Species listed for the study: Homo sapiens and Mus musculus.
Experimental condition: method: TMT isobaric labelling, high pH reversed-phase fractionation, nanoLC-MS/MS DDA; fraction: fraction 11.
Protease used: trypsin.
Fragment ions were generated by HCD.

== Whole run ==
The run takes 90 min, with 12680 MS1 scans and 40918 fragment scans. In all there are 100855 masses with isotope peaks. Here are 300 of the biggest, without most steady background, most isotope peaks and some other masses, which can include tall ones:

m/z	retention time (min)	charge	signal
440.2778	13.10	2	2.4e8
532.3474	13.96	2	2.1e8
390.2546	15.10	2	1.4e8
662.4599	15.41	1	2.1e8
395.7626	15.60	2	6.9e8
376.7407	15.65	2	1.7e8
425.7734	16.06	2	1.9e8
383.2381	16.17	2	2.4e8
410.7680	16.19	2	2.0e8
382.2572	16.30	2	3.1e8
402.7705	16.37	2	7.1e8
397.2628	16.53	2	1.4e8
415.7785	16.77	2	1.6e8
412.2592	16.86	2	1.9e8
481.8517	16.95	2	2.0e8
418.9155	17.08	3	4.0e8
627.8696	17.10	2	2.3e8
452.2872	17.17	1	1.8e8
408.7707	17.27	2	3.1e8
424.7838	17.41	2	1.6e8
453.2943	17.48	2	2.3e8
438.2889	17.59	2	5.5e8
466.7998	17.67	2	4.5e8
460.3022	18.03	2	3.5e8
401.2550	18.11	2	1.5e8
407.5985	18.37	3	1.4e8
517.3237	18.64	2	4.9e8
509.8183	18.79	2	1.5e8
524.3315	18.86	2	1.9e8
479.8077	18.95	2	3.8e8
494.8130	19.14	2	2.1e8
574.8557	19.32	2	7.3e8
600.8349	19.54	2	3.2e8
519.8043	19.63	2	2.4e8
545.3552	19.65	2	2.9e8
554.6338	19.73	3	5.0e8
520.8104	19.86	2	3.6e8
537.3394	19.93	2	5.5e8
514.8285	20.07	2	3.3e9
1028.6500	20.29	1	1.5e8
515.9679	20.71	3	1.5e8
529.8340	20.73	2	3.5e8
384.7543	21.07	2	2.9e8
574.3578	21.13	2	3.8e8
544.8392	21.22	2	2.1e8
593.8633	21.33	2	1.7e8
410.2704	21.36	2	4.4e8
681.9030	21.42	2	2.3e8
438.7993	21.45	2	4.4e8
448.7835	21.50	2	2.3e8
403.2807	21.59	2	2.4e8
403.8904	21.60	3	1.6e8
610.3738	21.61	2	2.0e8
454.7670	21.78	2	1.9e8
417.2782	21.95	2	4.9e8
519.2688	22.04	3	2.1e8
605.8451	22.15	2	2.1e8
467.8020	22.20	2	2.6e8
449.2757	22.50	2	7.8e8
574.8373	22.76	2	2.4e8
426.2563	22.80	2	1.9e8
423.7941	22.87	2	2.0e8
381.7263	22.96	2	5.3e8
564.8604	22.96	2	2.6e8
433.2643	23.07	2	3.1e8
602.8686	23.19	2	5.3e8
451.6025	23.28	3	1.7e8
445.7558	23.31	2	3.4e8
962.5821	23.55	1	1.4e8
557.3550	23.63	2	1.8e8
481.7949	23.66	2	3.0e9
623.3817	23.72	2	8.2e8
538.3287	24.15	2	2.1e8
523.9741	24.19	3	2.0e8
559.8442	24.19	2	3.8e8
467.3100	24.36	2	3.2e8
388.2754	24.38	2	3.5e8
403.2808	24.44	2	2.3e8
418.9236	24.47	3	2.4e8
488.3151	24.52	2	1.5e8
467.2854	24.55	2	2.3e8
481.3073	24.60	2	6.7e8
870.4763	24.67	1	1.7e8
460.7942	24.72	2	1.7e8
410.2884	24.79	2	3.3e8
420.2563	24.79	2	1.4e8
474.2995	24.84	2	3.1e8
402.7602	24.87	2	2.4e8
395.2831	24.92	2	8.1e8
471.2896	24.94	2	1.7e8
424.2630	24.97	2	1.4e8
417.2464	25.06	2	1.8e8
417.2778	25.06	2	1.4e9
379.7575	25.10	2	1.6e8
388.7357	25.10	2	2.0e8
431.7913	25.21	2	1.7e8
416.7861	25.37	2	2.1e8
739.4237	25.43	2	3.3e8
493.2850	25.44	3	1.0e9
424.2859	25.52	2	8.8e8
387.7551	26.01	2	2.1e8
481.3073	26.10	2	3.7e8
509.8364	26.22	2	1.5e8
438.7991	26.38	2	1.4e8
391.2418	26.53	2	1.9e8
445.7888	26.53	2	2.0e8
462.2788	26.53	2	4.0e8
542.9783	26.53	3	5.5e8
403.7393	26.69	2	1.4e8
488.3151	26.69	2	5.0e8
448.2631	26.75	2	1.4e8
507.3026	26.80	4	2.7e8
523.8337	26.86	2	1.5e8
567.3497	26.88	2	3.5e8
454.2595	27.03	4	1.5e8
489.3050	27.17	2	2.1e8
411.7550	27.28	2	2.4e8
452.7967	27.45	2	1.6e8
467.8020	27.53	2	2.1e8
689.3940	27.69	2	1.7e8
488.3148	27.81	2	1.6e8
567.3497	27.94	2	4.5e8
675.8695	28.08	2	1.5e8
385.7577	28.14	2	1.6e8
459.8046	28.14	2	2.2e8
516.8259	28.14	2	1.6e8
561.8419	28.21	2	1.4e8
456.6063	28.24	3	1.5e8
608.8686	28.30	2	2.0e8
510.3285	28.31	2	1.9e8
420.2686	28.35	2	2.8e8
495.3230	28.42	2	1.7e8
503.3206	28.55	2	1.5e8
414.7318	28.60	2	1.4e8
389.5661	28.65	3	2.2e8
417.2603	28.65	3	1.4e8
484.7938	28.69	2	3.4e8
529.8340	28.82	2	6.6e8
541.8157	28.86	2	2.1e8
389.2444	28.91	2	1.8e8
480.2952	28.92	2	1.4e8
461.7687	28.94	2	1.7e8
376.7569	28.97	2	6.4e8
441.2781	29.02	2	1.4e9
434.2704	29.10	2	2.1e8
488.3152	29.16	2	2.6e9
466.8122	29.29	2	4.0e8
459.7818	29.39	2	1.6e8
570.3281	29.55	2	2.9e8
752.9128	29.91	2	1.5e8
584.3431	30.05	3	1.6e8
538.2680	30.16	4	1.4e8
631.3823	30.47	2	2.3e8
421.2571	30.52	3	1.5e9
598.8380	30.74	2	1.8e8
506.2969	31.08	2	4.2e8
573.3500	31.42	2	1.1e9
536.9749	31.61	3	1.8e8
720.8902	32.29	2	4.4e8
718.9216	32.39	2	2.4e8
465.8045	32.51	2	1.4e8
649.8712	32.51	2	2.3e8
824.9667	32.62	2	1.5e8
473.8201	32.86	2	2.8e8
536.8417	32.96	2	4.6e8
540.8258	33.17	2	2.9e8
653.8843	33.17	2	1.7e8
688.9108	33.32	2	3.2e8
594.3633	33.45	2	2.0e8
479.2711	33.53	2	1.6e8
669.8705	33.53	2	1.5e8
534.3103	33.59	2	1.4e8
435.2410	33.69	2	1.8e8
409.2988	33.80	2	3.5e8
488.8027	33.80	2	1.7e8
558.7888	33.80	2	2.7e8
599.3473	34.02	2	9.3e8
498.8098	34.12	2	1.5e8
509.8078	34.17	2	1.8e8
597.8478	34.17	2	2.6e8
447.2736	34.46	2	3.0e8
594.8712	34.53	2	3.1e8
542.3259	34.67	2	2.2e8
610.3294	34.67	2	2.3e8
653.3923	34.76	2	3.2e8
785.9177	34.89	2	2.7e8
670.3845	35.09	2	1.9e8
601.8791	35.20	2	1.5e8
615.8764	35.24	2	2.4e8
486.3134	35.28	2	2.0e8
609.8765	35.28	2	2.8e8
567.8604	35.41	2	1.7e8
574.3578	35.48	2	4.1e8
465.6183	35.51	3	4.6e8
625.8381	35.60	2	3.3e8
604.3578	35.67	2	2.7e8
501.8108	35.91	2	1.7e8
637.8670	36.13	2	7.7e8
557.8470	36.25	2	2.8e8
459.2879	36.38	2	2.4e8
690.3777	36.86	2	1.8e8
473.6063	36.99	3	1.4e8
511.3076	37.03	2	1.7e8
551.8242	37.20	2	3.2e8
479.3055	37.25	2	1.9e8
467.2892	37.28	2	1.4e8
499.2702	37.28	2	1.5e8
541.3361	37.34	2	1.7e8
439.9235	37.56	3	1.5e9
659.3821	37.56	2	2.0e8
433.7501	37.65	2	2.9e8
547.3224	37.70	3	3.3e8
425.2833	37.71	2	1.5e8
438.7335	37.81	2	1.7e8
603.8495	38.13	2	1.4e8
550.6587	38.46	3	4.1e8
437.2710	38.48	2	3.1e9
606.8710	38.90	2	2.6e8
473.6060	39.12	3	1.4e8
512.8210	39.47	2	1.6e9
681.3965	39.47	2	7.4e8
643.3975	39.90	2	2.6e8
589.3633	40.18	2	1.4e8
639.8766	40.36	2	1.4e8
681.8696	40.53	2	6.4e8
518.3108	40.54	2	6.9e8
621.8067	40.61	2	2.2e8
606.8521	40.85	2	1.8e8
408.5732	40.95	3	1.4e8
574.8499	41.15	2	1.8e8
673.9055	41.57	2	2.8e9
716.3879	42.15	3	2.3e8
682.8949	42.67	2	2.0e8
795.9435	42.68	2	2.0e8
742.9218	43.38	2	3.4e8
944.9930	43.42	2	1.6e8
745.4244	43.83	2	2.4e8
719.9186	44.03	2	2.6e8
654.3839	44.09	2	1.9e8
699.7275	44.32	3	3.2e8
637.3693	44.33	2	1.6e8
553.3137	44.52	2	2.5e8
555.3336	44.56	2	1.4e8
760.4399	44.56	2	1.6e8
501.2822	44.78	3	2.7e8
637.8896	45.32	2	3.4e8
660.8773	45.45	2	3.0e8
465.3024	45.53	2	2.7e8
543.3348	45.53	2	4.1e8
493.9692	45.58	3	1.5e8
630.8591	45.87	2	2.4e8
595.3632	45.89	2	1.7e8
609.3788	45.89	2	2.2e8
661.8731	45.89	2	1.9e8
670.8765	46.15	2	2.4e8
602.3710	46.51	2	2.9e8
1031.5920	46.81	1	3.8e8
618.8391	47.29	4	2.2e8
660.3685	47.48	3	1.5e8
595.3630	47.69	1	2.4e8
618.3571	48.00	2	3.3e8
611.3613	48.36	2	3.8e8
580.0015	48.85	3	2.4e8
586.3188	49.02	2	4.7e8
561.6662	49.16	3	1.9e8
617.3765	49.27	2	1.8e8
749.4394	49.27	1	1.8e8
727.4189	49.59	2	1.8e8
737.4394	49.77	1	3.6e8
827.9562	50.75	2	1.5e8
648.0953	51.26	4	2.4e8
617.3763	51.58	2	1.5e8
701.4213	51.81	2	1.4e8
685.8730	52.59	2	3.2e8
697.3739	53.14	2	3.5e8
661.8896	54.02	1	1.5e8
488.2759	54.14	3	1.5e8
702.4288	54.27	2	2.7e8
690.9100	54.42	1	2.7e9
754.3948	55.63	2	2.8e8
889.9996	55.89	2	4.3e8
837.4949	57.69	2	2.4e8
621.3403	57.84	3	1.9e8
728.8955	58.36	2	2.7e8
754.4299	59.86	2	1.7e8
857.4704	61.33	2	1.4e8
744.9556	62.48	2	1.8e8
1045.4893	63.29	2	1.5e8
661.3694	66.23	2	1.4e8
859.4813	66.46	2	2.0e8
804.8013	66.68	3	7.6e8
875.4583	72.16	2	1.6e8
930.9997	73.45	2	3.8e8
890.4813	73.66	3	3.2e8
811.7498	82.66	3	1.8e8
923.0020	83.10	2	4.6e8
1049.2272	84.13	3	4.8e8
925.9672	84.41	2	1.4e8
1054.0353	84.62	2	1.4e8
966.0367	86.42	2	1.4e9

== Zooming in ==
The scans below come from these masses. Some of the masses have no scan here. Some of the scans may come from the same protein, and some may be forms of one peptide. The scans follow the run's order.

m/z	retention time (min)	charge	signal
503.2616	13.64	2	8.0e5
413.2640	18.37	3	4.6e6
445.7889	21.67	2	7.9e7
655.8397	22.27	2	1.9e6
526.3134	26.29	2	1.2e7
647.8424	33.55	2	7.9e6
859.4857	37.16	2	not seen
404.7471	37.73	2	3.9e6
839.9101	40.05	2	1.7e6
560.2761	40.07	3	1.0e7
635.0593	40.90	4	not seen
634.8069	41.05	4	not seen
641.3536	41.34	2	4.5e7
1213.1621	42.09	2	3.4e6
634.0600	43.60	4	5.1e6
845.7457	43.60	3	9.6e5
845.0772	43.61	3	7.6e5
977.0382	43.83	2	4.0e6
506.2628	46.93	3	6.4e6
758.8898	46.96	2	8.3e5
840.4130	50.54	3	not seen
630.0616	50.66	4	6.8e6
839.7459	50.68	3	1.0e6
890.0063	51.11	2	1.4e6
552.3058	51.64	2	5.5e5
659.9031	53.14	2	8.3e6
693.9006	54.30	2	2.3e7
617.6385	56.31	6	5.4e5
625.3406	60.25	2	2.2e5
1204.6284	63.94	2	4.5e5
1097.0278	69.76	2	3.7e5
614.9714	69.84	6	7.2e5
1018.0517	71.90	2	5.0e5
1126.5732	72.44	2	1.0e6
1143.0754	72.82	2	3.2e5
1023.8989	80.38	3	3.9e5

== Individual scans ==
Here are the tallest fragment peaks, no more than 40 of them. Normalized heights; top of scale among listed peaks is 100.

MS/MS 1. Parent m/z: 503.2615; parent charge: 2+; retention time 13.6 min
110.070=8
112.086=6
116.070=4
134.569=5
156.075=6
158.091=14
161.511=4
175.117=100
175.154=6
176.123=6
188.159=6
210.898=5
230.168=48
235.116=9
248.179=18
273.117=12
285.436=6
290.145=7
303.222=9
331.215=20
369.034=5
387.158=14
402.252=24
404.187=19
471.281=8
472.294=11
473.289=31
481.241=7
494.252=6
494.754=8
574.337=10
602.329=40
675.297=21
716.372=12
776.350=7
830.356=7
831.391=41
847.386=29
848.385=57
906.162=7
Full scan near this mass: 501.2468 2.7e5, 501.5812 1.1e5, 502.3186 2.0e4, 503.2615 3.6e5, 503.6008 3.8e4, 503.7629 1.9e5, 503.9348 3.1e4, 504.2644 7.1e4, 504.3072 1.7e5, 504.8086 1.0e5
Assignment: (tmt)-TAAENDR - 99%
Fragment assignments: y1 +R 175.117; y2 +D 290.145; y3 +N 404.187; y6 +AAE 675.297; b1 +(tmt)-T 331.215; b2 +A 402.252; b3 +A 473.289; b4 +E 602.329; b5 +N 716.372; b6 +D 831.391; y1-NH3 158.091; y2-NH3 273.117; y3-NH3 387.158; a1 303.222; a4 574.337; precursor-H2O 2+ 494.252; imm R-NH3 112.086; intact tag 230.168; y1 isotope 176.123

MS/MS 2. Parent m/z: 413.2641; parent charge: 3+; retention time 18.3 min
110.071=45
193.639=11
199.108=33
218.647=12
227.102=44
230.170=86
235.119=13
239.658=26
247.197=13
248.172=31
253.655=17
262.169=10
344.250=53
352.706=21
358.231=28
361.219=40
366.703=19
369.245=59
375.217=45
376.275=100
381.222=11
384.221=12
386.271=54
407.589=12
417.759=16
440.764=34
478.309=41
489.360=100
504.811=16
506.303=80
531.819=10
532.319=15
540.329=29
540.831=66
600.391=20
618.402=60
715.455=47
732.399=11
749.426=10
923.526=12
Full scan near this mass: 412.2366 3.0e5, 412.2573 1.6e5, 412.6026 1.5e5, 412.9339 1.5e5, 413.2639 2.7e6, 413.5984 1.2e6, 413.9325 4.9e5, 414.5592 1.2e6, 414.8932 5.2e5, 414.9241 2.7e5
Assignment: no peptide assigned

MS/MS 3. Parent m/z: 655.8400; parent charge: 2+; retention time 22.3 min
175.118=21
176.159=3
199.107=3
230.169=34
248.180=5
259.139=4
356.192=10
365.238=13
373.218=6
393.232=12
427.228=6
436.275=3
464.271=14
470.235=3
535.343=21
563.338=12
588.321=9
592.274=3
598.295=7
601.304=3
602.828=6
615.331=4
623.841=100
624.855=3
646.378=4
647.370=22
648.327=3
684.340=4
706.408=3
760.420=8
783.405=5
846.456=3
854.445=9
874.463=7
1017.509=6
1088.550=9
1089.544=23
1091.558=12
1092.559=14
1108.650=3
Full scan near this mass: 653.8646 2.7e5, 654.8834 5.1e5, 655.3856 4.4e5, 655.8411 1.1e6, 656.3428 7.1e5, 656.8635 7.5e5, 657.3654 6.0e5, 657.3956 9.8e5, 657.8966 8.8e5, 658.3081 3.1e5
Assignment: (tmt)-YAVM(ox)NNPTR - 99%
Fragment assignments: y1 +R 175.118; y3 +PT 373.218; y5 +NN 601.304; b1 +(tmt)-Y 393.232; b2 +A 464.271; b3 +V 563.338; y2-NH3 259.139; y3-NH3 356.192; y4-NH3 470.235; y6-CH4SO 684.340; y7-CH4SO 783.405; y8-CH4SO 854.445; b4-CH4SO 646.378; b5-CH4SO 760.420; b6-CH4SO 874.463; b7-H2O 1017.509; a1 365.238; a2 436.275; a3 535.343; precursor-CH4SO 2+ 623.841; intact tag 230.169

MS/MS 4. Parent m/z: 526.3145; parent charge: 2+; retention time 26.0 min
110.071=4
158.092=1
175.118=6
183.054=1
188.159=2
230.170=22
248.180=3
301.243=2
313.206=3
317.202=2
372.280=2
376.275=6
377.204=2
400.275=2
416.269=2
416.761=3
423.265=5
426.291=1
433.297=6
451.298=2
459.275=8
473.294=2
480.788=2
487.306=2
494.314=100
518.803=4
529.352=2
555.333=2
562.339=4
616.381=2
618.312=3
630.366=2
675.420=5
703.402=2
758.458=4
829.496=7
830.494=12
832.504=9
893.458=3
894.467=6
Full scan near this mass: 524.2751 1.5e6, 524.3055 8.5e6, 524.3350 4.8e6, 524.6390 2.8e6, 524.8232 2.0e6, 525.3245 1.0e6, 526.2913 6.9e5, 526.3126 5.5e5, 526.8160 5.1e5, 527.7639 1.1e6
Assignment: no peptide assigned

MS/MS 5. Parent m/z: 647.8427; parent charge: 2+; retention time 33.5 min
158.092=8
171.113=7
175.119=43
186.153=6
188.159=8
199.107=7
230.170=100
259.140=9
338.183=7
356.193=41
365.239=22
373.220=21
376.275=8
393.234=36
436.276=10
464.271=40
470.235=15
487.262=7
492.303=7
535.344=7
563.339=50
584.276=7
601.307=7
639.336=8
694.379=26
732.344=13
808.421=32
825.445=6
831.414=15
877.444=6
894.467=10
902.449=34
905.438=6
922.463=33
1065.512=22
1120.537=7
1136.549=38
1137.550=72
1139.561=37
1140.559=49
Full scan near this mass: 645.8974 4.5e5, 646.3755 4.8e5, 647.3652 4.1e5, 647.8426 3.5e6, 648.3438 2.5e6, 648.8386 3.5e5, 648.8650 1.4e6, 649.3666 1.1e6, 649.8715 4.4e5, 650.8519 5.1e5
Against scan 3, the neutral mass is about 15.99 Da lighter. The peaks in common include that scan's b1, b2, b3, y1, y3 and y5.
Assignment: (tmt)-YAVMNNPTR - 99%
Fragment assignments: y1 +R 175.119; y3 +PT 373.220; y4 +N 487.262; y5 +N 601.307; y6 +M 732.344; y7 +V 831.414; y8 +A 902.449; b1 +(tmt)-Y 393.234; b2 +A 464.271; b3 +V 563.339; b4 +M 694.379; b5 +N 808.421; b6 +N 922.463; y1-NH3 158.092; y2-NH3 259.140; y3-NH3 356.193; y4-NH3 470.235; y5-NH3 584.276; b6-NH3 905.438; a1 365.239; a2 436.276; a3 535.344; a6 894.467; internal-AV 171.113; internal-PT 199.107; intact tag 230.170

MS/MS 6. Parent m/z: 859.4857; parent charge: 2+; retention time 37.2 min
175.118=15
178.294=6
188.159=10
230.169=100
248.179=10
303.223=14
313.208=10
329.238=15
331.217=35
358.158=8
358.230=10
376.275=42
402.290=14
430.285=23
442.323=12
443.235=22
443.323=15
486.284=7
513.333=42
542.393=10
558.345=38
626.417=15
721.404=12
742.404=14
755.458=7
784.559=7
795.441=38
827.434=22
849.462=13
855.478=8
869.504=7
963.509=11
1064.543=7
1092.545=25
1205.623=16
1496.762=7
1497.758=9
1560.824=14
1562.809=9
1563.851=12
Assignment: (tmt)-TVQYQNELHK(tmt) - 99%
Fragment assignments: y1 +K(tmt) 376.275; y2 +H 513.333; y3 +L 626.417; y4 +E 755.458; y5 +N 869.504; b1 +(tmt)-T 331.217; b2 +V 430.285; b3 +Q 558.345; b4 +Y 721.404; b5 +Q 849.462; b6 +N 963.509; b7 +E 1092.545; b8 +L 1205.623; a1 303.223; a2 402.290; intact tag 230.169

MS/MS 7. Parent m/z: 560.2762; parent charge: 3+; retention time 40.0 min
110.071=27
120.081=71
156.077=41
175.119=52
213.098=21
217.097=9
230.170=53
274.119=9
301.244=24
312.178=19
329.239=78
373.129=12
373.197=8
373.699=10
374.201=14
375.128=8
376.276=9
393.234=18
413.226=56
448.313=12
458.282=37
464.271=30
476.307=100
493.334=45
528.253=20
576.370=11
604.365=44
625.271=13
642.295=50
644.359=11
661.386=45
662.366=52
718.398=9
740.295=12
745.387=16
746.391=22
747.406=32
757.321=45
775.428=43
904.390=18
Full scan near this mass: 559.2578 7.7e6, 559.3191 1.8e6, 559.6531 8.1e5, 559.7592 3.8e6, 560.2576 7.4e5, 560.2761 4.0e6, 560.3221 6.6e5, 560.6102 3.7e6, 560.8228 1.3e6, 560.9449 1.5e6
Assignment: (tmt)-VFQGNFDNDTHR - 99%
Fragment assignments: y1 +R 175.119; y2 +H 312.178; y3 +T 413.226; y4 +D 528.253; y5 +N 642.295; y6 +D 757.321; y7 +F 904.390; b1 +(tmt)-V 329.239; b2 +F 476.307; b3 +Q 604.365; b4 +G 661.386; b5 +N 775.428; y5-NH3 625.271; y6-NH3 740.295; b4-NH3 644.359; a1 301.244; a2 448.313; a3 576.370; imm H 110.071; imm F 120.081; intact tag 230.170

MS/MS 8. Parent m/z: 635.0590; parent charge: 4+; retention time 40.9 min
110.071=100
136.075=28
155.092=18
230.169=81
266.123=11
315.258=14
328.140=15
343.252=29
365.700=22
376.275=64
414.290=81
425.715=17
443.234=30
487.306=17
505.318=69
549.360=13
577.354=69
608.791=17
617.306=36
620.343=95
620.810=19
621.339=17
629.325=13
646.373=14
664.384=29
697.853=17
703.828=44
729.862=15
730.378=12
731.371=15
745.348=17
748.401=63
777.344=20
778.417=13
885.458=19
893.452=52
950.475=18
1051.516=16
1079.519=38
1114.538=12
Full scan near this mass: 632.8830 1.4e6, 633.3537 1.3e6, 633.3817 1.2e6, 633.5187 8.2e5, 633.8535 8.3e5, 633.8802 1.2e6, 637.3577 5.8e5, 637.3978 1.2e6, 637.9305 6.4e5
Assignment: (tmt)-LAYSNDGEHW(kyn)M(ox)VHQDEK(tmt) - 90%
Fragment assignments: y1 +K(tmt) 376.275; y2 +E 505.318; y3 +D 620.343; y4 +Q 748.401; y5 +H 885.458; y5 2+ 443.234; b1 +(tmt)-L 343.252; b2 +A 414.290; b3 +Y 577.354; b4 +S 664.384; b6 +ND 893.452; b7 +G 950.475; b8 +E 1079.519; b9 2+ +H 608.791; b10 2+ +W(kyn) 703.828; b11 2+ +M(ox) 777.344; y2-H2O 487.306; y4-NH3 731.371; y4-H2O 2+ 365.700; y7-NH3 1114.538; b4-H2O 646.373; a1 315.258; a3 549.360; a8 1051.516; internal-HQ 266.123; internal-HW(kyn) 328.140; imm H 110.071; imm Y 136.075; intact tag 230.169

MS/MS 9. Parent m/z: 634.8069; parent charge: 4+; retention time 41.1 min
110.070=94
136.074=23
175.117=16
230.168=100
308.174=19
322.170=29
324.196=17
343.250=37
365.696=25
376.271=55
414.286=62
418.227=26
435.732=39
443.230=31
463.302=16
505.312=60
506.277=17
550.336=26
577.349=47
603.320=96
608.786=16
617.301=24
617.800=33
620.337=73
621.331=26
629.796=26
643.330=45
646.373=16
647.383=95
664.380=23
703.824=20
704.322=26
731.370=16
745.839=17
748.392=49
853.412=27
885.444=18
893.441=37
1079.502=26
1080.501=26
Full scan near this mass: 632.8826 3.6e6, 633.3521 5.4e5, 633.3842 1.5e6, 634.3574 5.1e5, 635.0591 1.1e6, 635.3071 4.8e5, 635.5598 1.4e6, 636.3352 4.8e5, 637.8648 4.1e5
Assignment: (tmt)-LAYSNDGEHWM(ox)VHQDEK(tmt) selected as M+3 - 75%; (tmt)-LAYSN(deam)DGEHWM(ox)VHQDEK(tmt) selected as M+2 - 10%; (tmt)-LAYSNDGEHW(ox)MVHQDEK(tmt) selected as M+3 - 5%
Fragment assignments, taking the likeliest candidate: y1 +K(tmt) 376.271; y2 +E 505.312; y3 +D 620.337; y4 +Q 748.392; y5 +H 885.444; y5 2+ 443.230; b1 +(tmt)-L 343.250; b2 +A 414.286; b3 +Y 577.349; b4 +S 664.380; b6 +ND 893.441; b8 +GE 1079.502; b9 2+ +H 608.786; y4-NH3 731.370; y4-H2O 2+ 365.696; b4-H2O 646.373; precursor-NH3 4+ 629.796; imm H 110.070; imm Y 136.074; intact tag 230.168; b8 isotope 1080.501

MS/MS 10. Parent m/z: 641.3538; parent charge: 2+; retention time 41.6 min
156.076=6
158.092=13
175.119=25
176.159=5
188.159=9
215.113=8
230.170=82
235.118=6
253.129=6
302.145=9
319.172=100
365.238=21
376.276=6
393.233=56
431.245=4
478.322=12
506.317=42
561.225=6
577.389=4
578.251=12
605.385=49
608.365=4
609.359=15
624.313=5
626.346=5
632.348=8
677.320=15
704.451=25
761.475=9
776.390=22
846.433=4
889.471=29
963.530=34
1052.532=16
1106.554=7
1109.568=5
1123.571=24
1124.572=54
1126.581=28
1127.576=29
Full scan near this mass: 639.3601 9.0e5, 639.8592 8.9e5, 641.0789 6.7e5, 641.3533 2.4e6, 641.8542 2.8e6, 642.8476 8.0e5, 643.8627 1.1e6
Assignment: no reliable match

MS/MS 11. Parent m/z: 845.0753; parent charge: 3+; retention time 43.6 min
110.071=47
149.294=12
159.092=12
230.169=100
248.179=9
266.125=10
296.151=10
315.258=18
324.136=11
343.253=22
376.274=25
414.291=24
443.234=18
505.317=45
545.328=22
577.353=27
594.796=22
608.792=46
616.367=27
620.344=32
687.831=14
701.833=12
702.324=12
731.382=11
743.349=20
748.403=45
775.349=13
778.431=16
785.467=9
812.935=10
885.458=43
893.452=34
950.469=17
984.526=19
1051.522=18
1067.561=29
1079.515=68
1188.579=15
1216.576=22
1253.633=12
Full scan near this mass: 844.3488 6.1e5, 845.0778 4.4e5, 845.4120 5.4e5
Against scan 8, this peptide measures about 4.00 Da lighter. Shared peaks include scan 8's b8, b9 2+, y1, y2, y3, y4, y5 and y5 2+. Shifted by that mass, divided by the ion's charge: that scan's b10 2+ to 701.833, b11 2+ to 775.349.
Assignment: (tmt)-LAYSNDGEHWM(ox)VHQDEK(tmt) - 99%
Fragment assignments: y1 +K(tmt) 376.274; y2 +E 505.317; y3 +D 620.344; y4 +Q 748.403; y5 +H 885.458; y5 2+ 443.234; y6 +V 984.526; b1 +(tmt)-L 343.253; b2 +A 414.291; b3 +Y 577.353; b5 +SN 778.431; b6 +D 893.452; b7 +G 950.469; b8 +E 1079.515; b9 +H 1216.576; b9 2+ 608.792; b10 2+ +W 701.833; b11 2+ +M(ox) 775.349; y4-NH3 731.382; y7-CH4SO 1067.561; a1 315.258; a8 1051.522; a9 1188.579; internal-HQ 266.125; imm H 110.071; imm W 159.092; intact tag 230.169

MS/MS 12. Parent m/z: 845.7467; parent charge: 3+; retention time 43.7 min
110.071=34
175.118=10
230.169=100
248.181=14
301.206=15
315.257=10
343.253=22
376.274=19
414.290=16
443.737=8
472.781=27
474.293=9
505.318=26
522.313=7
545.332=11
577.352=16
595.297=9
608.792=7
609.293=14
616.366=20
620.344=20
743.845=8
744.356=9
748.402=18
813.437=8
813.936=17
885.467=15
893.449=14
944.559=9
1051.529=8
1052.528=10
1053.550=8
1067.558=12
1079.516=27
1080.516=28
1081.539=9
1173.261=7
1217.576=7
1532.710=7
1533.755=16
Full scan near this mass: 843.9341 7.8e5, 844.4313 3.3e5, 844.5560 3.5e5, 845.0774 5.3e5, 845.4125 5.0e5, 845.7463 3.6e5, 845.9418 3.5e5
Assignment: (tmt)-LAYSNDGEHWM(ox)VHQDEK(tmt) selected as M+2 - 95%; (tmt)-LAYSNDGEHW(ox)MVHQDEK(tmt) selected as M+2 - 5%
The fragments leave the site open.
Fragment assignments, taking the likeliest candidate: y1 +K(tmt) 376.274; y2 +E 505.318; y3 +D 620.344; y4 +Q 748.402; y5 +H 885.467; b1 +(tmt)-L 343.253; b2 +A 414.290; b3 +Y 577.352; b6 +SND 893.449; b8 +GE 1079.516; b9 2+ +H 608.792; y7-CH4SO 1067.558; a1 315.257; a8 1051.529; imm H 110.071; intact tag 230.169; b9 2+ isotope 609.293; a8 isotope 1052.528; b8 isotope 1080.516

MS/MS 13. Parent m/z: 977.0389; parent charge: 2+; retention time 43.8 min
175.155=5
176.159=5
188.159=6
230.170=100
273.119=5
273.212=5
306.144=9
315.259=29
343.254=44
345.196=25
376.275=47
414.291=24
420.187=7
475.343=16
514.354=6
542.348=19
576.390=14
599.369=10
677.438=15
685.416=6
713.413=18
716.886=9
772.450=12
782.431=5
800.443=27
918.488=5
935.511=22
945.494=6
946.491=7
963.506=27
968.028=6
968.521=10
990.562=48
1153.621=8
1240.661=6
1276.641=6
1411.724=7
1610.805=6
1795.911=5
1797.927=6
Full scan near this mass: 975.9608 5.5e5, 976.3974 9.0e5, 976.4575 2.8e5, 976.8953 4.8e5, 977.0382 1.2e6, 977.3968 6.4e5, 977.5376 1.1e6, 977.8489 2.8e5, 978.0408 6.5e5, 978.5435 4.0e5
Assignment: (tmt)-IAQGNSYPSETTVK(tmt) - 99%
Fragment assignments: y1 +K(tmt) 376.275; y2 +V 475.343; y3 +T 576.390; y4 +T 677.438; y7 +PSE 990.562; y8 +Y 1153.621; y9 +S 1240.661; y11 +GN 1411.724; y13 +AQ 1610.805; b1 +(tmt)-I 343.254; b2 +A 414.291; b3 +Q 542.348; b4 +G 599.369; b5 +N 713.413; b6 +S 800.443; b7 +Y 963.506; b10 +PSE 1276.641; b6-H2O 782.431; b7-H2O 945.494; a1 315.259; a3 514.354; a5 685.416; a6 772.450; a7 935.511; precursor-H2O 2+ 968.028; precursor-NH3 2+ 968.521; intact tag 230.170; b7-H2O isotope 946.491

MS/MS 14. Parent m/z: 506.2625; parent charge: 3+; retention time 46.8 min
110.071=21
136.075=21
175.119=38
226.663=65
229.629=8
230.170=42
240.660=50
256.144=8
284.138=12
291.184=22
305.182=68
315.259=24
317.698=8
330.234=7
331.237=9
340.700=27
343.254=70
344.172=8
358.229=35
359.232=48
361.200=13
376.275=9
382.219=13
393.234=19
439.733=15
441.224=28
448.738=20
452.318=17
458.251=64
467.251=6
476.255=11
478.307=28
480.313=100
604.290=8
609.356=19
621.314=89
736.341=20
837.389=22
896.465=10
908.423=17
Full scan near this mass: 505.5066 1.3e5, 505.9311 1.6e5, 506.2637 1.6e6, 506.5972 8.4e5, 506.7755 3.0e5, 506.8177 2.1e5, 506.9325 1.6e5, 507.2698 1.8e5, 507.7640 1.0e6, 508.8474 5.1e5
Assignment: (tmt)-LHEATDYPWR - 99%
Fragment assignments: y1 +R 175.119; y2 +W 361.200; y3 +P 458.251; y3 2+ 229.629; y4 +Y 621.314; y5 +D 736.341; y6 +T 837.389; y7 +A 908.423; b1 +(tmt)-L 343.254; b2 +H 480.313; b2 2+ 240.660; b3 +E 609.356; b3 2+ 305.182; b4 2+ +A 340.700; b6 +TD 896.465; b6 2+ 448.738; y2-NH3 344.172; y3-NH3 441.224; y4-NH3 604.290; b5-H2O 2+ 382.219; b6-H2O 2+ 439.733; a1 315.259; a2 452.318; internal-PW-CO 256.144; internal-PW 284.138; imm H 110.071; imm Y 136.075; intact tag 230.170

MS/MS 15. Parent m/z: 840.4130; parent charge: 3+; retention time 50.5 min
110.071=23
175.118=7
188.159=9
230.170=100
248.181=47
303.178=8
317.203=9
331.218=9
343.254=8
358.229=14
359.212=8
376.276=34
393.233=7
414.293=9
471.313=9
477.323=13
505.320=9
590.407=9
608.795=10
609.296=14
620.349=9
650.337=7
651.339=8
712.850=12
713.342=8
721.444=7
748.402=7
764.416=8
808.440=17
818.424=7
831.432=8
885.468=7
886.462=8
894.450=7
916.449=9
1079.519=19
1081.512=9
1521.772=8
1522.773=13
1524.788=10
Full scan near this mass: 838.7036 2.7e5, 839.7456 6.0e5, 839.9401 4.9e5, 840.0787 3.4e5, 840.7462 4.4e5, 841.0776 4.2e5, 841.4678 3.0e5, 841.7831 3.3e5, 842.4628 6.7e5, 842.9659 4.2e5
Assignment: (tmt)-LAYSNDGEHWMVHQDEK(tmt) selected as M+2 - 99%
Fragment assignments: y1 +K(tmt) 376.276; y2 +E 505.320; y3 +D 620.349; y4 +Q 748.402; y5 +H 885.468; y8 2+ +WMV 651.339; b1 +(tmt)-L 343.254; b2 +A 414.293; b8 1079.519; b9 2+ +H 608.795; imm H 110.071; intact tag 230.170; b9 2+ isotope 609.296

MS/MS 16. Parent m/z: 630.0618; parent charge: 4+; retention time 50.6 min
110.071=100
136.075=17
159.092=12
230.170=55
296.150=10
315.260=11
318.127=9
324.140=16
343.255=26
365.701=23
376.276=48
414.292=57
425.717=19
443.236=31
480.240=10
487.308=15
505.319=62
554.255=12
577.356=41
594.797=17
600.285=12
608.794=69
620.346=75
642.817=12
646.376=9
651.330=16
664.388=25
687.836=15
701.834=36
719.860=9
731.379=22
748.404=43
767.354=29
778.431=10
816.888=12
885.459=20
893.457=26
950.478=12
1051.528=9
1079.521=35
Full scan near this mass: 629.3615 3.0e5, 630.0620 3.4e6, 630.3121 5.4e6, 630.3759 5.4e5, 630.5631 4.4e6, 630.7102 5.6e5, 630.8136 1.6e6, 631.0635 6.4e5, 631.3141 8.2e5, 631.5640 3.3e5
Against scan 11, the neutral mass is about 15.99 Da lighter. The peaks in common include scan 11's b9 2+, b10 2+, y1, y2, y3, y4, y5 and y5 2+. Shifted by that mass, divided by the ion's charge: that scan's b11 2+ to 767.354.
Assignment: (tmt)-LAYSNDGEHWMVHQDEK(tmt) - 99%
Fragment assignments: y1 +K(tmt) 376.276; y2 +E 505.319; y3 +D 620.346; y4 +Q 748.404; y5 +H 885.459; y5 2+ 443.236; y8 2+ +WMV 651.330; y9 2+ +H 719.860; y9 3+ 480.240; b1 +(tmt)-L 343.255; b2 +A 414.292; b3 +Y 577.356; b4 +S 664.388; b5 +N 778.431; b6 +D 893.457; b7 +G 950.478; b8 +E 1079.521; b9 2+ +H 608.794; b10 2+ +W 701.834; b11 2+ +M 767.354; b12 2+ +V 816.888; y2-H2O 487.308; y4-NH3 731.379; y4-H2O 2+ 365.701; y8-NH3 2+ 642.817; b4-H2O 646.376; b9-NH3 2+ 600.285; a1 315.260; a8 1051.528; internal-WM 318.127; internal-HWMV 554.255; imm H 110.071; imm Y 136.075; imm W 159.092; intact tag 230.170

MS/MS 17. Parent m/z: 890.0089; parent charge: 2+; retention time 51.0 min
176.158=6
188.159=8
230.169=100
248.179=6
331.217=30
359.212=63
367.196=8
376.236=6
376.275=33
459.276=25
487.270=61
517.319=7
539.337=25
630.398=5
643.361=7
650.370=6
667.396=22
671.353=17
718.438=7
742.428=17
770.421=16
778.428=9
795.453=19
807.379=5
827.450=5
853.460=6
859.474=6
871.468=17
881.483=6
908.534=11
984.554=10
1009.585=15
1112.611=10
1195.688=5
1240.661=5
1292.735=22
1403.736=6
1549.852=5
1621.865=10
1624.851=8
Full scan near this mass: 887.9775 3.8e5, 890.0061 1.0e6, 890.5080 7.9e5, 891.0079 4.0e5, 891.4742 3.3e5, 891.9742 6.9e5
Assignment: (tmt)-EQPSVTLQQYK(tmt) - 99%
Fragment assignments: y1 +K(tmt) 376.275; y2 +Y 539.337; y3 +Q 667.396; y4 +Q 795.453; y5 +L 908.534; y6 +T 1009.585; y8 +SV 1195.688; y9 +P 1292.735; b1 +(tmt)-E 359.212; b2 +Q 487.270; b4 +PS 671.353; b5 +V 770.421; b6 +T 871.468; b7 +L 984.554; b8 +Q 1112.611; b9 +Q 1240.661; b10 +Y 1403.736; y3-NH3 650.370; y4-NH3 778.428; b6-H2O 853.460; a1 331.217; a2 459.276; a4 643.361; a5 742.428; precursor-NH3 2+ 881.483; intact tag 230.169

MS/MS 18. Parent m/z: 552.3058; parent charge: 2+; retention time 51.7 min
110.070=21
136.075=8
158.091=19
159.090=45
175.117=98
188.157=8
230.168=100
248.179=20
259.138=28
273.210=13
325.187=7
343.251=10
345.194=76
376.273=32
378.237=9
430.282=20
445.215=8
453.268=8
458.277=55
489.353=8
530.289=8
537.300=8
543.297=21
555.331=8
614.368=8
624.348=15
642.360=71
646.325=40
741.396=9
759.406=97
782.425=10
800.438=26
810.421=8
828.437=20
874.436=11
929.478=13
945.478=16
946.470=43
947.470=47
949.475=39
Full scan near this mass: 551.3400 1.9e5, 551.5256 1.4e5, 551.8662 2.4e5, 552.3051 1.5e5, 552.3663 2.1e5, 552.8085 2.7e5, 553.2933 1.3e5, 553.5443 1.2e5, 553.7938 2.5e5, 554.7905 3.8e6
Assignment: (tmt)-DLPSWTR - 99%
Fragment assignments: y1 +R 175.117; y5 646.325; y6 +L 759.406; b1 +(tmt)-D 345.194; b2 +L 458.277; b3 +P 555.331; b4 +S 642.360; b5 +W 828.437; b6 +T 929.478; y1-NH3 158.091; y2-NH3 259.138; y3-NH3 445.215; y6-H2O 741.396; b4-H2O 624.348; b5-H2O 810.421; a2 430.282; a4 614.368; a5 800.438; precursor-H2O 2+ 543.297; imm W 159.090; intact tag 230.168

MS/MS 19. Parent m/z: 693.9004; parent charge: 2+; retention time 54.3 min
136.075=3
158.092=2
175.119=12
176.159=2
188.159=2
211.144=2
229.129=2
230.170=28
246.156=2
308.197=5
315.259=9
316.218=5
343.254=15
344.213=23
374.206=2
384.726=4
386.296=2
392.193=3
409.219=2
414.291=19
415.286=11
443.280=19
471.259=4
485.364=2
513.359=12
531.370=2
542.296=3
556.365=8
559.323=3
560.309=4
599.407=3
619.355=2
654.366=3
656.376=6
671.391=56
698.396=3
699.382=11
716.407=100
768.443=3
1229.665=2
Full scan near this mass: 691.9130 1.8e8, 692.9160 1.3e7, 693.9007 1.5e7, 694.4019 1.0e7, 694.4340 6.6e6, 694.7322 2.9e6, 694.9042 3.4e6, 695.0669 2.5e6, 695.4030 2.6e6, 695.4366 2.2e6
Assignment: (tmt)-NVIDPPIYAR - 99%
Fragment assignments: y1 +R 175.119; y2 +A 246.156; y3 +Y 409.219; y5 +PI 619.355; y6 +P 716.407; b1 +(tmt)-N 344.213; b2 +V 443.280; b3 +I 556.365; b4 +D 671.391; b5 +P 768.443; y1-NH3 158.092; y2-NH3 229.129; y3-NH3 392.193; y6-NH3 699.382; b4-NH3 654.366; a1 316.218; a2 415.286; internal-PI 211.144; internal-PPI 308.197; internal-PIY 374.206; internal-PPIY 471.259; internal-PPIYA 542.296; imm Y 136.075; intact tag 230.170

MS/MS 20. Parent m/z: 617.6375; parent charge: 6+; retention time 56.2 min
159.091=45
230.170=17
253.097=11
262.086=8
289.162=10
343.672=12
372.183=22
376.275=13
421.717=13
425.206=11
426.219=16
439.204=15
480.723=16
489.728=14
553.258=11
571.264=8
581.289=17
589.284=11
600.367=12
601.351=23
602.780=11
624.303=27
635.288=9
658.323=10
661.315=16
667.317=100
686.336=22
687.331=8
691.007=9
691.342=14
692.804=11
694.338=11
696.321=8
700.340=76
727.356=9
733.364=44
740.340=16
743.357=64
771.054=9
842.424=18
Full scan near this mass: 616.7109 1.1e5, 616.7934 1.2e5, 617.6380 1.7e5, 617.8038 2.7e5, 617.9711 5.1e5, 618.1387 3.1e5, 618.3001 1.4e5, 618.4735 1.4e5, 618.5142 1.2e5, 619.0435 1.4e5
Assignment: (tmt)-DEHEHTYQDK(tmt)EEVVLWM(ox)NTVGPYHNR - 98%
Fragment assignments: y2 +NR 289.162; y3 +H 426.219; y4 +Y 589.284; y5 +P 686.336; y5 2+ 343.672; y6 +G 743.357; y6 2+ 372.183; y7 +V 842.424; y7 2+ 421.717; y10 2+ +M(ox)NT 602.780; b4 740.340; b5 2+ +H 439.204; b6 2+ +T 489.728; b7 2+ +Y 571.264; b8 2+ +Q 635.288; b9 2+ +D 692.804; b10 3+ +K(tmt) 581.289; b11 3+ +E 624.303; b12 3+ +E 667.317; b13 3+ +V 700.340; b14 3+ +V 733.364; b15 3+ +L 771.054; b6-H2O 2+ 480.723; internal-M(ox)N 262.086; internal-QDK(tmt) 601.351; imm W 159.091; intact tag 230.170

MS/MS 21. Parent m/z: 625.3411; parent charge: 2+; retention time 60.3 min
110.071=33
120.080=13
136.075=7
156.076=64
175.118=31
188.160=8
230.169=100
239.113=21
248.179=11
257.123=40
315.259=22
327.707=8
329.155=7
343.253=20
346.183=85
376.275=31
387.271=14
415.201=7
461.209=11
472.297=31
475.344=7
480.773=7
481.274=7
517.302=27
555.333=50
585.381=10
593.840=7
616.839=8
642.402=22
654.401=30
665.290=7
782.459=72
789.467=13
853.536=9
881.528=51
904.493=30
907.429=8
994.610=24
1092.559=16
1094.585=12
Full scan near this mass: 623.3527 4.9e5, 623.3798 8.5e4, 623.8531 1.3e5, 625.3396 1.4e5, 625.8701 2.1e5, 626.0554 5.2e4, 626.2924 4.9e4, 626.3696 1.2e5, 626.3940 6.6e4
Assignment: (tmt)-LEIGFN(deam)GNR - 99%
Fragment assignments: y1 +R 175.118; y3 +GN 346.183; y4 +N(deam) 461.209; y6 +GF 665.290; y8 +EI 907.429; b1 +(tmt)-L 343.253; b2 +E 472.297; b3 +I 585.381; b4 +G 642.402; b5 +F 789.467; b6 +N(deam) 904.493; y3-NH3 329.155; a1 315.259; imm F 120.080; intact tag 230.169

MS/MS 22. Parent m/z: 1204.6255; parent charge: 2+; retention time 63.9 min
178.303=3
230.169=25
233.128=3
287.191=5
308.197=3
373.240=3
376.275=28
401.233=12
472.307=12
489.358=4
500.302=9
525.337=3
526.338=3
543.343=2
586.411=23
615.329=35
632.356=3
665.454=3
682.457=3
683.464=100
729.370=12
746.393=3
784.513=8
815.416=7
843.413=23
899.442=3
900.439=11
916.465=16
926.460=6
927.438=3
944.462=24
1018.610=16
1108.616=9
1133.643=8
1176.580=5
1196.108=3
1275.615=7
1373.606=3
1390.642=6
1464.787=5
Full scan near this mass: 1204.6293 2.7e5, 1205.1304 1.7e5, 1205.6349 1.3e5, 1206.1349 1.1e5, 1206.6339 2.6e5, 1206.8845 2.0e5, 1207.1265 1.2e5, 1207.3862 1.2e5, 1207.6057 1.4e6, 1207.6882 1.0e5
Assignment: (tmt)-GNVDNNTPYAN(deam)SFTPPIK(tmt) - 99%
Fragment assignments: y1 +K(tmt) 376.275; y2 +I 489.358; y3 +P 586.411; y4 +P 683.464; y5 +T 784.513; y7 +SF 1018.610; y8 +N(deam) 1133.643; y11 +PYA 1464.787; b1 +(tmt)-G 287.191; b2 +N 401.233; b3 +V 500.302; b4 +D 615.329; b5 +N 729.370; b6 +N 843.413; b7 +T 944.462; b10 +PYA 1275.615; b11 +N(deam) 1390.642; y4-H2O 665.454; b7-H2O 926.460; b7-NH3 927.438; b11-NH3 1373.606; a2 373.240; a3 472.307; a6 815.416; a7 916.465; precursor-NH3 2+ 1196.108; internal-PPI 308.197; intact tag 230.169

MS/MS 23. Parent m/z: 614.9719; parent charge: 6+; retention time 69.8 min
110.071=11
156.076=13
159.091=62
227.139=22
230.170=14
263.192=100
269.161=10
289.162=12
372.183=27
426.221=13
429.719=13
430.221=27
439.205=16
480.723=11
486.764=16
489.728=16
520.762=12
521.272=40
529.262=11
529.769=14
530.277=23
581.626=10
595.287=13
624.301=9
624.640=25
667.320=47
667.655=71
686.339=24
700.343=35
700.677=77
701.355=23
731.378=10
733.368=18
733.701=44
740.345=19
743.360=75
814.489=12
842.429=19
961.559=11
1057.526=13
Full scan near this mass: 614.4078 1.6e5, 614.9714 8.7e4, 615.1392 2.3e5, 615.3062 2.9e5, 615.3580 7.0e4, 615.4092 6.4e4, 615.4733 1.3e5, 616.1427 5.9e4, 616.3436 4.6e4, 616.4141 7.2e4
Compared with scan 20, this peptide measures about 15.99 Da lighter. Recurring here: scan 20's b13 3+, b14 3+, y2, y3, y5, y6, y6 2+ and y7.
Assignment: (tmt)-DEHEHTYQDK(tmt)EEVVLWMNTVGPYHNR - 99%
Fragment assignments: y2 +NR 289.162; y3 +H 426.221; y5 +PY 686.339; y6 +G 743.360; y6 2+ 372.183; y7 +V 842.429; y9 +NT 1057.526; y9 2+ 529.262; b4 740.345; b5 2+ +H 439.205; b6 2+ +T 489.728; b11 3+ 624.301; b12 3+ +E 667.320; b13 3+ +V 700.343; b14 3+ +V 733.368; b6-H2O 2+ 480.723; internal-VLWM 530.277; internal-DK(tmt)EE 731.378; imm H 110.071; imm W 159.091; intact tag 230.170; b12 3+ isotope 667.655; b13 3+ isotope 700.677; b14 3+ isotope 733.701

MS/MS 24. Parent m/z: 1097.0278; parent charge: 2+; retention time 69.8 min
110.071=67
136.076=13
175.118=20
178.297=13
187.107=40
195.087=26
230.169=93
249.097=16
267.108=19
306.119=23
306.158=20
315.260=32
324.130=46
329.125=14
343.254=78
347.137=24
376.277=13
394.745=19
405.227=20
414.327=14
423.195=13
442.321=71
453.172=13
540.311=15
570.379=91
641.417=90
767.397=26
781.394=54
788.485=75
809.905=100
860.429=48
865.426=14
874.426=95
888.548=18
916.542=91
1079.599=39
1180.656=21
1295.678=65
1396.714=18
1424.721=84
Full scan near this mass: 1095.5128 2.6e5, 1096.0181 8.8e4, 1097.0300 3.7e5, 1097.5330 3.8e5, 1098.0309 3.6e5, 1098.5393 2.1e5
Assignment: (tmt)-LVQAFQYTDEHGEVC(cam)PA - 99%
Fragment assignments: y2 +PA 187.107; y3 +C(cam) 347.137; b1 +(tmt)-L 343.254; b2 +V 442.321; b3 +Q 570.379; b4 +A 641.417; b5 +F 788.485; b6 +Q 916.542; b7 +Y 1079.599; b8 +T 1180.656; b9 +D 1295.678; b10 +E 1424.721; b11 2+ +H 781.394; b12 2+ +G 809.905; b13 2+ +E 874.426; y3-H2O 329.125; b13-H2O 2+ 865.426; a1 315.260; a2 414.327; a6 888.548; internal-HG 195.087; internal-EH-H2O 249.097; internal-EH 267.108; internal-EHG-H2O 306.119; internal-EHG 324.130; internal-HGEV 423.195; internal-EHGE 453.172; imm H 110.071; imm Y 136.076; intact tag 230.169

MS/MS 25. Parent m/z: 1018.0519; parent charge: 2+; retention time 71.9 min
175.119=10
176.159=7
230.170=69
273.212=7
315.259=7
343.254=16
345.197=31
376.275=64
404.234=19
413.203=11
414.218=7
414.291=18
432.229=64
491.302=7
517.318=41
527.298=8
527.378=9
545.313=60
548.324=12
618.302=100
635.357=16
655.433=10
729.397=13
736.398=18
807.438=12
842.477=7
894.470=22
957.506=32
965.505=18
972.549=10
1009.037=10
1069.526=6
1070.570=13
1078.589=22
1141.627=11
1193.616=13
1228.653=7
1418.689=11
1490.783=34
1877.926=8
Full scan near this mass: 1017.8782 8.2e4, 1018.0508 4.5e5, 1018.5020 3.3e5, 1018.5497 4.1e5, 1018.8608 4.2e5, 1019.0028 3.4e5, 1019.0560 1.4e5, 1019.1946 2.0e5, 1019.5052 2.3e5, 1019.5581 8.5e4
Assignment: (tmt)-DSLPSLDLASATSGDK(tmt) - 99%
Fragment assignments: y1 +K(tmt) 376.275; y2 +D 491.302; y3 +G 548.324; y4 +S 635.357; y5 +T 736.398; y6 +A 807.438; y7 +S 894.470; y8 +A 965.505; y9 +L 1078.589; y10 +D 1193.616; y13 +PSL 1490.783; b1 +(tmt)-D 345.197; b2 +S 432.229; b3 +L 545.313; b5 +PS 729.397; b6 +L 842.477; b7 +D 957.506; b9 +LA 1141.627; b10 +S 1228.653; b2-H2O 414.218; b3-H2O 527.298; a2 404.234; a3 517.318; precursor-H2O 2+ 1009.037; internal-PSLD 413.203; intact tag 230.170

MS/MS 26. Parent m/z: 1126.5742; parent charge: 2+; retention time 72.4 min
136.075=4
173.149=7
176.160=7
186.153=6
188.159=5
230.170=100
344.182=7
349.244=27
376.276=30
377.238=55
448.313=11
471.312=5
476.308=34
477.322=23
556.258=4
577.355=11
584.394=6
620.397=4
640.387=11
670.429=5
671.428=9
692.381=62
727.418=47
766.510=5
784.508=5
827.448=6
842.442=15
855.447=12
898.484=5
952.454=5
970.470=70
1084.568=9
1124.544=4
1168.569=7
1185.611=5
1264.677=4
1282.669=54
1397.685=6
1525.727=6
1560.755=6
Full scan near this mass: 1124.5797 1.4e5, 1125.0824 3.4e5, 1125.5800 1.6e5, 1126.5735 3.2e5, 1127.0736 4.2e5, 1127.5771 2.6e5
Assignment: (tmt)-FVTDYDPTIEDSYTK(tmt) - 99%
Fragment assignments: y1 +K(tmt) 376.276; y2 +T 477.322; y3 +Y 640.387; y4 +S 727.418; y5 +D 842.442; y7 +IE 1084.568; y8 +T 1185.611; y9 +P 1282.669; y10 +D 1397.685; y11 +Y 1560.755; b1 +(tmt)-F 377.238; b2 +V 476.308; b3 +T 577.355; b4 +D 692.381; b5 +Y 855.447; b6 +D 970.470; b8 +PT 1168.569; b11 +IED 1525.727; y9-H2O 1264.677; b6-H2O 952.454; a1 349.244; a2 448.313; a5 827.448; internal-TIE 344.182; internal-PTIED 556.258; imm Y 136.075; intact tag 230.170

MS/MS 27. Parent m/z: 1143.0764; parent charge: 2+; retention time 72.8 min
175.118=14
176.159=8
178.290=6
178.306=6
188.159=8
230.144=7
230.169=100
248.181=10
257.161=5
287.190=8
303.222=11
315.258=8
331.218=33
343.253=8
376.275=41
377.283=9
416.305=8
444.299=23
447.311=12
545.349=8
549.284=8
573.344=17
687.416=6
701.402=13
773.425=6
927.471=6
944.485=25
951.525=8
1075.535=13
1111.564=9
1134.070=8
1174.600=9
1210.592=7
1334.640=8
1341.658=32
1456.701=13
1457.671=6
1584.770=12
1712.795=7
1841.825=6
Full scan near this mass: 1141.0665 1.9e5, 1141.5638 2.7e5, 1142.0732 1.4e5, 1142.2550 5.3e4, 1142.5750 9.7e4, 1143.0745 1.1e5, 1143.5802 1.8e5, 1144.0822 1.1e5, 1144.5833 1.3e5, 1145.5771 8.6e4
Assignment: (tmt)-TLEQQDMVC(cam)YTAQTLVR - 99%
Fragment assignments: y1 +R 175.118; y6 687.416; y8 +YT 951.525; y9 +C(cam) 1111.564; y11 +MV 1341.658; y12 +D 1456.701; y13 +Q 1584.770; y14 +Q 1712.795; y15 +E 1841.825; b1 +(tmt)-T 331.218; b2 +L 444.299; b3 +E 573.344; b4 +Q 701.402; b6 +QD 944.485; b7 +M 1075.535; b8 +V 1174.600; b9 +C(cam) 1334.640; y2-NH3 257.161; b6-NH3 927.471; a1 303.222; a2 416.305; a3 545.349; precursor-H2O 2+ 1134.070; intact tag 230.169

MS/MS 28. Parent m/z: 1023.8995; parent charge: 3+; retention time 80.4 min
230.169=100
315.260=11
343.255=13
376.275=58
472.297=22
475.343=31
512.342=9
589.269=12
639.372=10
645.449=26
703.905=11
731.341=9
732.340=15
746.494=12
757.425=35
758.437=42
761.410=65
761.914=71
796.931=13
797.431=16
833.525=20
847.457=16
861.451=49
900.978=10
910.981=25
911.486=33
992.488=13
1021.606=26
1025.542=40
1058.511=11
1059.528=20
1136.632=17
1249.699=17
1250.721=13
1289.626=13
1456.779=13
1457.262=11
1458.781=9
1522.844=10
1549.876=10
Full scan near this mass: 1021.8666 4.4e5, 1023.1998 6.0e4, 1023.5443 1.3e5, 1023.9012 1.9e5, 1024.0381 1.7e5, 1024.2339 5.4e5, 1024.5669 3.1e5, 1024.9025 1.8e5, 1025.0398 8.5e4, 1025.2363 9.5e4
Assignment: (tmt)-LEGIDK(tmt)YEDAEVLDSTSTGIVK(tmt) - 99%
Fragment assignments: y1 +K(tmt) 376.275; y2 +V 475.343; y4 +GI 645.449; y5 +T 746.494; y6 +S 833.525; y8 +ST 1021.606; y9 +D 1136.632; b1 +(tmt)-L 343.255; b2 +E 472.297; b5 +GID 757.425; b7 2+ +K(tmt)Y 639.372; b8 2+ +E 703.905; b9 2+ +D 761.410; b10 2+ +A 796.931; b11 2+ +E 861.451; b12 2+ +V 910.981; a1 315.260; intact tag 230.169; b9 2+ isotope 761.914; b10 2+ isotope 797.431; b12 2+ isotope 911.486

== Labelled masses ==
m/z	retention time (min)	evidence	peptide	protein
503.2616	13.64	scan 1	(tmt)-TAAENDR	Edil3
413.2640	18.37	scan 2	not assigned	-
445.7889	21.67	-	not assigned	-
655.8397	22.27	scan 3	(tmt)-YAVM(ox)NNPTR	Ilf2
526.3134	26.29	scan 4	not assigned	-
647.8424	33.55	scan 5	(tmt)-YAVMNNPTR	Ilf2
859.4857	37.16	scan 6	(tmt)-TVQYQNELHK(tmt)	Rab22a
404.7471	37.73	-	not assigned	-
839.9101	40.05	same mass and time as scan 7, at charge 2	(tmt)-VFQGNFDNDTHR	Edil3
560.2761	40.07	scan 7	(tmt)-VFQGNFDNDTHR	Edil3
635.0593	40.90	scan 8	(tmt)-LAYSNDGEHW(kyn)M(ox)VHQDEK(tmt)	Edil3
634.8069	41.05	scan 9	(tmt)-LAYSNDGEHWM(ox)VHQDEK(tmt) selected as M+3 (modification uncertain)	Edil3
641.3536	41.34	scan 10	not assigned	-
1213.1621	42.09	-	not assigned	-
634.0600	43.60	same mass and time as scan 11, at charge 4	(tmt)-LAYSNDGEHWM(ox)VHQDEK(tmt)	Edil3
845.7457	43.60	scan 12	(tmt)-LAYSNDGEHWM(ox)VHQDEK(tmt) selected as M+2 (site uncertain)	Edil3
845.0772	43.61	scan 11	(tmt)-LAYSNDGEHWM(ox)VHQDEK(tmt)	Edil3
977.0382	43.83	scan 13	(tmt)-IAQGNSYPSETTVK(tmt)	Lamc1
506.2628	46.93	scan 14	(tmt)-LHEATDYPWR	Lamc1
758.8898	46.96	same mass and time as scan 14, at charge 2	(tmt)-LHEATDYPWR	Lamc1
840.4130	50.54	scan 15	(tmt)-LAYSNDGEHWMVHQDEK(tmt) selected as M+2	Edil3
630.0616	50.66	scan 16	(tmt)-LAYSNDGEHWMVHQDEK(tmt)	Edil3
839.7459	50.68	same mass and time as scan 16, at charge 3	(tmt)-LAYSNDGEHWMVHQDEK(tmt)	Edil3
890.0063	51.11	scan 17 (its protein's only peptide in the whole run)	(tmt)-EQPSVTLQQYK(tmt)	Thada (rests on one peptide)
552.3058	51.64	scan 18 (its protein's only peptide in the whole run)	(tmt)-DLPSWTR	Lrig1 (rests on one peptide)
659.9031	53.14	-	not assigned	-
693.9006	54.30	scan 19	(tmt)-NVIDPPIYAR	Edil3
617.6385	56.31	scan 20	(tmt)-DEHEHTYQDK(tmt)EEVVLWM(ox)NTVGPYHNR	Tm9sf3
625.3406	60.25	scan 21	(tmt)-LEIGFN(deam)GNR	Tm9sf3
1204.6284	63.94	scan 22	(tmt)-GNVDNNTPYAN(deam)SFTPPIK(tmt)	Edil3
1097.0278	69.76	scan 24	(tmt)-LVQAFQYTDEHGEVC(cam)PA	Prdx2
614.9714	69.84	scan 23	(tmt)-DEHEHTYQDK(tmt)EEVVLWMNTVGPYHNR	Tm9sf3
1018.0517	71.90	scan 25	(tmt)-DSLPSLDLASATSGDK(tmt)	Wdr44
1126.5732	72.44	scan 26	(tmt)-FVTDYDPTIEDSYTK(tmt)	Rras2
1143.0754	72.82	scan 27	(tmt)-TLEQQDMVC(cam)YTAQTLVR	Ilf2
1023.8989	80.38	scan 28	(tmt)-LEGIDK(tmt)YEDAEVLDSTSTGIVK(tmt)	Wdr44

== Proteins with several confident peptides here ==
- Scans 1, 7, 8, 9, 11, 12, 15, 16, 19 and 22: 5 peptides of EGF-like repeat and discoidin I-like domain-containing protein 3 (Edil3, O35474). These scans cover residues 206-212, 273-290, 410-426, 432-443 and 445-454 of its 480 residues.
- Scans 3, 5 and 27: 2 peptides of Interleukin enhancer-binding factor 2 (Ilf2, Q9CXY6). These scans cover residues 251-259 and 303-319 of its 390 residues.
- Scans 13 and 14: 2 peptides of Laminin subunit gamma-1 (Lamc1, P02468). These scans cover residues 607-620 and 625-634 of its 1607 residues.
- Scans 20, 21 and 23: 2 peptides of Transmembrane 9 superfamily member 3 (Tm9sf3, Q9ET30). These scans cover residues 27-52 and 159-167 of its 587 residues.
- Scans 25 and 28: 2 peptides of WD repeat-containing protein 44 (Wdr44, Q6NVE8). These scans cover residues 301-316 and 867-888 of its 915 residues.